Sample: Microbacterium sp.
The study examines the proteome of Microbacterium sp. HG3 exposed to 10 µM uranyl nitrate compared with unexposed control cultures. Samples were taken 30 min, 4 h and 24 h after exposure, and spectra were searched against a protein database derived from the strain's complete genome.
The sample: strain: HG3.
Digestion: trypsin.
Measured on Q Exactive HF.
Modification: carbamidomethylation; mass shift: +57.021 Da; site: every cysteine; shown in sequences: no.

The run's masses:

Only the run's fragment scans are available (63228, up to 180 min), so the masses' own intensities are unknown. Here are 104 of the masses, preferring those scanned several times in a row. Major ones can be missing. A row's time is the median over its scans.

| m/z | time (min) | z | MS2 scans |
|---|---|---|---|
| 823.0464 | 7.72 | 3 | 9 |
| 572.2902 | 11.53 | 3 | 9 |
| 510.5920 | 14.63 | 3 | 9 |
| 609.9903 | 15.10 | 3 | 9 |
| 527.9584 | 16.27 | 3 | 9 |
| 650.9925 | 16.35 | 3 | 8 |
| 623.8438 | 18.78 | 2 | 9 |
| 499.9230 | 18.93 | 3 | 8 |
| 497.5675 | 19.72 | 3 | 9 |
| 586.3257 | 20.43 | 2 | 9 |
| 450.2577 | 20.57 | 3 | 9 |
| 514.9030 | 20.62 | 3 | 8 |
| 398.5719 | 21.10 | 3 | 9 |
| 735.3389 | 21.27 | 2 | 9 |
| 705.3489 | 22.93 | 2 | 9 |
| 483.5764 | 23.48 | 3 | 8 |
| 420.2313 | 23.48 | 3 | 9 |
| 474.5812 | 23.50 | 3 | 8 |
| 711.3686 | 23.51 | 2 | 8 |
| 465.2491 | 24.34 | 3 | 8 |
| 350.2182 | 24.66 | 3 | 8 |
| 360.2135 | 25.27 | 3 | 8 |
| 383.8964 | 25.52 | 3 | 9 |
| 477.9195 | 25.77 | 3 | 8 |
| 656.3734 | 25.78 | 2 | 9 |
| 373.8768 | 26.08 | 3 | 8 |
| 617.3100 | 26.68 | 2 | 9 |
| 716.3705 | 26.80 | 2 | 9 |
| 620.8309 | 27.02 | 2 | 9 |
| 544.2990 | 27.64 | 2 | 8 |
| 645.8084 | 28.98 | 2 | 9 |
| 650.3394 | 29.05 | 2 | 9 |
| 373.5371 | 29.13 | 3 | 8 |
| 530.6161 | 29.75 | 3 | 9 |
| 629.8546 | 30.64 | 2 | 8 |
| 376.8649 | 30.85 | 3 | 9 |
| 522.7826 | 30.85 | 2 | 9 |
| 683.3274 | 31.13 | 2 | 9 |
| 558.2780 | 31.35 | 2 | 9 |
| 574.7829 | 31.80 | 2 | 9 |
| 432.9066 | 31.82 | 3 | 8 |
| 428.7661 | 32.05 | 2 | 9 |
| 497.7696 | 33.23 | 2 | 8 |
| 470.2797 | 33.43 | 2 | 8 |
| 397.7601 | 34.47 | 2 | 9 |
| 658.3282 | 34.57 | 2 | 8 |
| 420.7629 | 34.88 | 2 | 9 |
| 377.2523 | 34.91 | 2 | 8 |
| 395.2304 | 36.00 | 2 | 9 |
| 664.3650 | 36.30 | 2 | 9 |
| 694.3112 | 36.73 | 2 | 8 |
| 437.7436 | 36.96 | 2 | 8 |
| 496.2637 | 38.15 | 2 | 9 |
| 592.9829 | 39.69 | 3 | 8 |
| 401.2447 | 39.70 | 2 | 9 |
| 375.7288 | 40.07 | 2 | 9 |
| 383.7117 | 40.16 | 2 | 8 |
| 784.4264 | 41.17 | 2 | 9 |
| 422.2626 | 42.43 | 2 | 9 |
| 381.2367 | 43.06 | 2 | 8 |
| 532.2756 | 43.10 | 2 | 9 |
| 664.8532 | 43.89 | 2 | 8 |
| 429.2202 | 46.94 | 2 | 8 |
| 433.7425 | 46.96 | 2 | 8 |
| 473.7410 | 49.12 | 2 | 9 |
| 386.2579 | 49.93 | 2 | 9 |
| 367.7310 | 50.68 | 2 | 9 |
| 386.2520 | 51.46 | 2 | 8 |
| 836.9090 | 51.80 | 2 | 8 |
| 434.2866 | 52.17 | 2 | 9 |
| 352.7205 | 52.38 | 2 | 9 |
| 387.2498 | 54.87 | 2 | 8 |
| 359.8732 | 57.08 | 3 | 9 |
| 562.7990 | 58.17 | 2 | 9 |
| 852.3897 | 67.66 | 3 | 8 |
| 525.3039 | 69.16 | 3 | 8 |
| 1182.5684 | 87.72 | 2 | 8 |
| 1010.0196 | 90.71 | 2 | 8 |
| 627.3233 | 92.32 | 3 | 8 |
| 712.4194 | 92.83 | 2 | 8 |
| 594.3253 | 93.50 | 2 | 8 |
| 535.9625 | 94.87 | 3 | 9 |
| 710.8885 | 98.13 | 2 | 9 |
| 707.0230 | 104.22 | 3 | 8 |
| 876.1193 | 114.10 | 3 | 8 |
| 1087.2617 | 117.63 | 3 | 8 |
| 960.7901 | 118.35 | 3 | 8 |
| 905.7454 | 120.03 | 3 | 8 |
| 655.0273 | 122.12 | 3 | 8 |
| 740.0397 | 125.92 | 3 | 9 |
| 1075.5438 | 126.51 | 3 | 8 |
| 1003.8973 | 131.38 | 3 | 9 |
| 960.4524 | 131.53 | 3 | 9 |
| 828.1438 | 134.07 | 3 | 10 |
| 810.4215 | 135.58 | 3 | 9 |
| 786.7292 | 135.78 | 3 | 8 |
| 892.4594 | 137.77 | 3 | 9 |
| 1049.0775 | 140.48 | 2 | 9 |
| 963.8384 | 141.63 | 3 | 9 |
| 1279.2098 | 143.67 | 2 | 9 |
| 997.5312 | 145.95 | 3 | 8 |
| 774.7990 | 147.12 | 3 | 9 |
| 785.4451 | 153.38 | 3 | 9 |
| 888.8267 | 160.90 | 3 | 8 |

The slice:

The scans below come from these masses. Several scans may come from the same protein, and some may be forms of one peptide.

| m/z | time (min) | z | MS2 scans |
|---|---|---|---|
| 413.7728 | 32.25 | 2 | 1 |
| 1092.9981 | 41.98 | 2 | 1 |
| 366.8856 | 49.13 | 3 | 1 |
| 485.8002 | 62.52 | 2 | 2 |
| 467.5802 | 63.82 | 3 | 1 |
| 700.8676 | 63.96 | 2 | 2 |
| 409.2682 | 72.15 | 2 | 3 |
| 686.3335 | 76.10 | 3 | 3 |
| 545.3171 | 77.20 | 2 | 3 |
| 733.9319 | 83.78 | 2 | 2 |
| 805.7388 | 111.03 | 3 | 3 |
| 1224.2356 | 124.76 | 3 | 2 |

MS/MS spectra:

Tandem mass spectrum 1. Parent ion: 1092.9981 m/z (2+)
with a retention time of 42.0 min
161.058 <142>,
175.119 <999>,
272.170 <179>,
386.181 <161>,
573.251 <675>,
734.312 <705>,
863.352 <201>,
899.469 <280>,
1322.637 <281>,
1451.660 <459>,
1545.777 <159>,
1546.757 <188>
Interpreted peaks:
175.12	y1 +R
1322.64	y11
734.31	b6
863.35	b7 +E
Putative peptide: FAERDDEPYYPVNTPTDR
Confidence in the match: uncertain, 60%

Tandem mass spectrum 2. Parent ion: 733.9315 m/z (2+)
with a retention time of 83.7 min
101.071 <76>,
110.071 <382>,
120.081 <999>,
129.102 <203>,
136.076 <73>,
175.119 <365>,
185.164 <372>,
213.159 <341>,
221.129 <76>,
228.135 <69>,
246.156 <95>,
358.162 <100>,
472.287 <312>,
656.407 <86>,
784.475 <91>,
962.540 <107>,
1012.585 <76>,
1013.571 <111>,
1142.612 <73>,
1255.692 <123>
Interpreted peaks:
175.12	y1 +R
472.29	y4 +PSI
656.41	y6 +AI
784.48	y7 +Q
1012.59	y9 +DI
213.16	b2 +IV
185.16	a2
358.16	int LED
101.07	Q immonium
Putative peptide: IVLEDIQAIPSIR
Confidence in the match: secure, 99%
Protein: Lrp/AsnC family transcriptional regulator (NMQ05_05850, A0ACD4B9N8, Microbacterium maritypicum)

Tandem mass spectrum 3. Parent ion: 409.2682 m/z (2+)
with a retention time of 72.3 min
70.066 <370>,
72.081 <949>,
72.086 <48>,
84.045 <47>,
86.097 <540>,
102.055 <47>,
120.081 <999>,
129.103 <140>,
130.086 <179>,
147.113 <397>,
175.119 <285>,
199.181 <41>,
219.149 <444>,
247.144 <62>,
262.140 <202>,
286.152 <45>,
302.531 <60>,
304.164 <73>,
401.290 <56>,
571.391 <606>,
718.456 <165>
Interpreted peaks:
175.12	y1 +R
401.29	y3 +IL
571.39	y5 +GL
718.46	y6 +F
247.14	b2 +VF
304.16	b3 +G
286.15	b3-H2O
219.15	a2
72.08	V immonium
86.10	L/I immonium
120.08	F immonium
Putative peptide: VFGLILR
Confidence in the match: secure, 99%
Protein: ECF RNA polymerase sigma factor SigK (sigK, A0ACD4B3U3, Microbacterium maritypicum)

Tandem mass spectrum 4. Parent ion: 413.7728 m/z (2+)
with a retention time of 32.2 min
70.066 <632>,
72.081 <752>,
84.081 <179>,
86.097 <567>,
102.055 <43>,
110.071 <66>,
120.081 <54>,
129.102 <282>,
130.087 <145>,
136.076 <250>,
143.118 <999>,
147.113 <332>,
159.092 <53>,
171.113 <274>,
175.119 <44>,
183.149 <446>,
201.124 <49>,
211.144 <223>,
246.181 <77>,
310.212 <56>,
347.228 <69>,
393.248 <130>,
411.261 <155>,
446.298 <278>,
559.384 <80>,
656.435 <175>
Interpreted peaks:
147.11	y1 +K
246.18	y2 +V
347.23	y3 +T
446.30	y4 +V
559.38	y5 +I
656.44	y6 +P
171.11	b2 +AV
129.10	y1-H2O
130.09	y1-NH3
143.12	a2
183.15	int PI-CO
201.12	int VT
211.14	int PI
310.21	int VPI
411.26	int PIVT
70.07	P immonium
72.08	V immonium
84.08	K-NH3 immonium
86.10	L/I immonium
Putative peptide: AVPIVTVK
Confidence in the match: secure, 99%

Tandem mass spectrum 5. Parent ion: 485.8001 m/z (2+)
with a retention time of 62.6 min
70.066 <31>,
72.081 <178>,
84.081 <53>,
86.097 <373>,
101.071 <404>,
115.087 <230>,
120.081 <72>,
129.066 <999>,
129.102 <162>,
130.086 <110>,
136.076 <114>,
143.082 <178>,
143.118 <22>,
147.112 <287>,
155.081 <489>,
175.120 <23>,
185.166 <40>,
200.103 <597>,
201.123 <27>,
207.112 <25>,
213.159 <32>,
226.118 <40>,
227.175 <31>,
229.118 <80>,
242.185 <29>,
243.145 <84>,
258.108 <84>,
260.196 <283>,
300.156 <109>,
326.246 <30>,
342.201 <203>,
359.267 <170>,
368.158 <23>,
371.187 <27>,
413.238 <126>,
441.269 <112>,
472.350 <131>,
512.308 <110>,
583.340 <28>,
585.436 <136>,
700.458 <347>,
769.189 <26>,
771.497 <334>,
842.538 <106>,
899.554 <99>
Interpreted peaks:
147.11	y1 +K
260.20	y2 +I
359.27	y3 +V
472.35	y4 +L
585.44	y5 +L
700.46	y6 +D
771.50	y7 +A
842.54	y8 +A
899.55	y9 +G
129.07	b2 +AG
200.10	b3 +A
129.10	y1-H2O
130.09	y1-NH3
242.19	y2-H2O
441.27	y9-H2O^2
368.16	b5-H2O
101.07	a2
115.09	int AA-CO
143.08	int AA
185.17	int LV-CO
201.12	int DL-CO
213.16	int LV
227.18	int LL
229.12	int DL
258.11	int AAD
300.16	int ADL
326.25	int LLV
342.20	int DLL
413.24	int ADLL
72.08	V immonium
84.08	K-NH3 immonium
86.10	L/I immonium
Putative peptide: AGAADLLVIK
Confidence in the match: secure, 99%
Protein: o-succinylbenzoate synthase (menC_1, A0A4Y3QN02, Microbacterium testaceum)

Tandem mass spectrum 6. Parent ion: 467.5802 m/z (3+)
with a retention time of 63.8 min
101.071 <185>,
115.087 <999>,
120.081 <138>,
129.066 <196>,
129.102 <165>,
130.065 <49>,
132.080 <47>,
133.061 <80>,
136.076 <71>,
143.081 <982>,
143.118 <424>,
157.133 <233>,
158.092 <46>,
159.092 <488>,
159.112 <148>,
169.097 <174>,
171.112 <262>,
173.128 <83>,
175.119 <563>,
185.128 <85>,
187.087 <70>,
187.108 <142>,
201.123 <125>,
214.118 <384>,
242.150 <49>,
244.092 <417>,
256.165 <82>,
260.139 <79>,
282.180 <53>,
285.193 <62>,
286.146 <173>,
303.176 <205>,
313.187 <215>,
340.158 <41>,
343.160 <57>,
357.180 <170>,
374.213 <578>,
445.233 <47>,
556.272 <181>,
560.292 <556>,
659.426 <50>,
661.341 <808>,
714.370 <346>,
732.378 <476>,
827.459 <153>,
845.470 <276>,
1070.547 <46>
Interpreted peaks:
175.12	y1 +R
303.18	y2 +Q
374.21	y3 +A
560.29	y4 +W
661.34	y5 +T
732.38	y6 +A
143.08	b2 +AA
214.12	b3 +A
313.19	b4 +V
556.27	b6 +DQ
158.09	y1-NH3
714.37	y6-H2O
827.46	y7-H2O
115.09	a2
285.19	a4
143.12	int AV-CO
157.13	int LA-CO
171.11	int AV
185.13	int LA
242.15	int QL
244.09	int DQ
343.16	int VDQ
101.07	Q immonium
159.09	W immonium
Putative peptide: AAAVDQLATWAQR
Confidence in the match: secure, 99%

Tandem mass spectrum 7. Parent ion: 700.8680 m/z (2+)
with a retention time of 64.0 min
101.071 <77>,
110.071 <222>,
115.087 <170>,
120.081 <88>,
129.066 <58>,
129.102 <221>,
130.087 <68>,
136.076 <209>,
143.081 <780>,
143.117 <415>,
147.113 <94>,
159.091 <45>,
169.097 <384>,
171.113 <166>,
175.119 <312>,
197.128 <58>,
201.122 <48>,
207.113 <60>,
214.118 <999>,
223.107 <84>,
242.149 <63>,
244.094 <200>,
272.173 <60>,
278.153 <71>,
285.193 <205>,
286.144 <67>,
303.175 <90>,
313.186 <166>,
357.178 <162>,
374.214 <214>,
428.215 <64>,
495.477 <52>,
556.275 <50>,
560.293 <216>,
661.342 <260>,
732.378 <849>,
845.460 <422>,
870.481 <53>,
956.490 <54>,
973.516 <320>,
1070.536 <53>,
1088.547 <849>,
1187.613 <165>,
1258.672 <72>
Same neutral mass as scan 6, at another charge and at about the same time. Recurring here: that scan's b4, b6, y1, y2, y3, y4, y5 and y6.
Interpreted peaks:
175.12	y1 +R
303.18	y2 +Q
374.21	y3 +A
560.29	y4 +W
661.34	y5 +T
732.38	y6 +A
845.46	y7 +L
973.52	y8 +Q
1088.55	y9 +D
1187.61	y10 +V
143.08	b2 +AA
214.12	b3 +A
313.19	b4 +V
428.22	b5 +D
556.28	b6 +Q
956.49	y8-NH3
1070.54	y9-H2O
115.09	a2
285.19	a4
143.12	int AV-CO
171.11	int AV
242.15	int QL
244.09	int DQ
357.18	int DQL
101.07	Q immonium
159.09	W immonium
Putative peptide: AAAVDQLATWAQR
Confidence in the match: secure, 99%

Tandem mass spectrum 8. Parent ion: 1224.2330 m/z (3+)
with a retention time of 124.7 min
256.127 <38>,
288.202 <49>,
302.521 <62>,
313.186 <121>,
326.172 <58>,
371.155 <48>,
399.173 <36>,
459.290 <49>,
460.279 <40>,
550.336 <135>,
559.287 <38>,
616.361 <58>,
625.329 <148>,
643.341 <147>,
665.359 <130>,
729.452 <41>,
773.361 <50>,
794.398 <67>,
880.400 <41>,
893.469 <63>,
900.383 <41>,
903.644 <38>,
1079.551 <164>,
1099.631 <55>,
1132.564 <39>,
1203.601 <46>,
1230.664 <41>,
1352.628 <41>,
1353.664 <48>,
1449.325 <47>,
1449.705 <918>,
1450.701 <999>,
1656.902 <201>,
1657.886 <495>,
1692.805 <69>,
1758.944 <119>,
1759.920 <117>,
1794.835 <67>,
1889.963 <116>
Interpreted peaks:
288.20	y2 +LR
550.34	y4 +YV
665.36	y5 +D
794.40	y6 +E
893.47	y7 +V
1079.55	y8 +W
1352.63	y11 +GTD
1449.71	y12 +P
1692.81	y14 +GW
313.19	b3 +IQA
643.34	b7
625.33	b7-H2O
256.13	int GTP
371.16	int PGTD
1450.70	y12 13C
Putative peptide: IQAATGTPAWCAGFESGTATGWPGTDWVEDYVLR
Confidence in the match: probable, 90%

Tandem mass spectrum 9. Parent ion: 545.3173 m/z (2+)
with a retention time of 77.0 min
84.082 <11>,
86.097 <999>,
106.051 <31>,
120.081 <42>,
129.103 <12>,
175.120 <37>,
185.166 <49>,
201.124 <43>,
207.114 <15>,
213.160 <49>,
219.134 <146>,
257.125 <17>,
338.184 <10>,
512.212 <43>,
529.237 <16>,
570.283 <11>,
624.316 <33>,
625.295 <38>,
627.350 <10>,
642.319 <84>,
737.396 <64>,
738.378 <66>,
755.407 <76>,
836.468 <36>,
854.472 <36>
Interpreted peaks: no ion series assigned
Putative peptide: not identified

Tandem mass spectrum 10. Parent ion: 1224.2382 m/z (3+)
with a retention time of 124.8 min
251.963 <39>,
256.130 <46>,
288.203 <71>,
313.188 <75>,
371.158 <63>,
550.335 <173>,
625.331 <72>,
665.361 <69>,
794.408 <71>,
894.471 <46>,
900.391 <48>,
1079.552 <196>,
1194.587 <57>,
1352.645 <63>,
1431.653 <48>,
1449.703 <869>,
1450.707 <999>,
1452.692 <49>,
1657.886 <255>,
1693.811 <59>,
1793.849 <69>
The same precursor as scan 8 and at about the same time. Recurring here: scan 8's b3, y2, y4, y5, y6, y8, y11 and y12.
Interpreted peaks:
288.20	y2 +LR
550.34	y4 +YV
665.36	y5 +D
794.41	y6 +E
1079.55	y8 +WV
1194.59	y9 +D
1352.65	y11 +GT
1449.70	y12 +P
1793.85	y15 +TGW
313.19	b3 +IQA
625.33	b7-H2O
256.13	int GTP
371.16	int PGTD
1450.71	y12 13C
Putative peptide: IQAATGTPAWCAGFESGTATGWPGTDWVEDYVLR
Confidence in the match: probable, 90%

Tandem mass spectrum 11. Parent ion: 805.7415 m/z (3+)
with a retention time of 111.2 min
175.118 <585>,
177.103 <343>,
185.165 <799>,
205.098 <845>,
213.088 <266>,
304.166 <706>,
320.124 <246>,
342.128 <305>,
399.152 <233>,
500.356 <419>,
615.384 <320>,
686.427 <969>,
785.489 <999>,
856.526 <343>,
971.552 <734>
Interpreted peaks:
175.12	y1 +R
500.36	y4 +LLV
615.38	y5 +D
686.43	y6 +A
785.49	y7 +V
856.53	y8 +A
971.55	y9 +D
185.17	a2
177.10	int GF-CO
205.10	int GF
213.09	int PD
320.12	int DGF
342.13	int PDE
399.15	int PDEG
Putative peptide: VIDGFDVPDEGATQDAVADLLVR
Confidence in the match: uncertain, 60%
Alternatives: VIDGFDVPEDGATQDAVADLIVR, outside chance, 30%
Different peptides fit this precursor.

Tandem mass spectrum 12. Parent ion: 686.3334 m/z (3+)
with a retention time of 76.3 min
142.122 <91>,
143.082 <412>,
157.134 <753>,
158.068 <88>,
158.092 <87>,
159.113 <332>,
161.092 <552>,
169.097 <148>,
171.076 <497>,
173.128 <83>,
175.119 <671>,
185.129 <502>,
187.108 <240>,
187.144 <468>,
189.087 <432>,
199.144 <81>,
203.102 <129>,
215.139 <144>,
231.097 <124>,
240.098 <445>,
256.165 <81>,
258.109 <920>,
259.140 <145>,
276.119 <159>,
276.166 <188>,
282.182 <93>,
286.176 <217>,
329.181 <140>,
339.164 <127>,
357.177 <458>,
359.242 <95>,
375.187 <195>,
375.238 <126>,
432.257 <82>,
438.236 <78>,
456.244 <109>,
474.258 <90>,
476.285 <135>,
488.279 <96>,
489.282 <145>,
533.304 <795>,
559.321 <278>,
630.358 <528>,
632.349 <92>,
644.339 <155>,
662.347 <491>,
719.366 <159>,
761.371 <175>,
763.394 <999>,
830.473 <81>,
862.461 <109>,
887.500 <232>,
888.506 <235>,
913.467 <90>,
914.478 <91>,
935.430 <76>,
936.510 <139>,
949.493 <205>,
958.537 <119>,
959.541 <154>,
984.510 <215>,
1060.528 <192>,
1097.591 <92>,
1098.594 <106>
Interpreted peaks: no ion series assigned
Putative peptide: not identified

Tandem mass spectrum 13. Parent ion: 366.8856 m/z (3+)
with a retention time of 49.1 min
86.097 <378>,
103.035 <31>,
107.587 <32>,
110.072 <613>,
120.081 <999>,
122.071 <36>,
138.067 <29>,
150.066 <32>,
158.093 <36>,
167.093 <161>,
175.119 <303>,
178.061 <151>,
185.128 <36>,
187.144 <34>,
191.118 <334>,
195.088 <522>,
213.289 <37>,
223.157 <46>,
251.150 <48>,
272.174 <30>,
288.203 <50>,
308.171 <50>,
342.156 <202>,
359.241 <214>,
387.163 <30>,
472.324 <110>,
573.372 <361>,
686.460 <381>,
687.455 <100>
Interpreted peaks:
175.12	y1 +R
288.20	y2 +I
359.24	y3 +A
472.32	y4 +L
573.37	y5 +T
686.46	y6 +L
158.09	y1-NH3
191.12	a2
167.09	int GH-CO
185.13	int LA
195.09	int GH
223.16	int HL-CO
251.15	int HL
308.17	int GHL
342.16	int FGH
86.10	L/I immonium
110.07	H immonium
120.08	F immonium
Putative peptide: AFGHLTLAIR
Confidence in the match: secure, 99%
Protein: Methionine ABC transporter ATP-binding protein (metN, A0A4Y4B6M6, Microbacterium maritypicum)

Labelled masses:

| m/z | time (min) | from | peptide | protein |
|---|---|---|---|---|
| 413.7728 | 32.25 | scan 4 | AVPIVTVK | - |
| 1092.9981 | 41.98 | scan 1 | FAERDDEPYYPVNTPTDR (uncertain) | - |
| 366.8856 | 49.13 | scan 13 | AFGHLTLAIR | metN |
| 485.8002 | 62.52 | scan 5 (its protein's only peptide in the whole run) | AGAADLLVIK | o-succinylbenzoate synthase (A0A4Y3QN02) (rests on one peptide) |
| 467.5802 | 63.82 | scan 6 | AAAVDQLATWAQR | - |
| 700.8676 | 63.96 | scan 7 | AAAVDQLATWAQR | - |
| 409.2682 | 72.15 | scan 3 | VFGLILR | sigK |
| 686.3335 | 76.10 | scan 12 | unknown | - |
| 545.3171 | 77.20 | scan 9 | unknown | - |
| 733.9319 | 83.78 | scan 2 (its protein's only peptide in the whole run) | IVLEDIQAIPSIR | Lrp/AsnC family transcriptional regulator (A0ACD4B9N8) (rests on one peptide) |
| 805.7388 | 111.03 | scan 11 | VIDGFDVPDEGATQDAVADLLVR (uncertain) | - |
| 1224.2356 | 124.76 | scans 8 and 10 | IQAATGTPAWCAGFESGTATGWPGTDWVEDYVLR | - |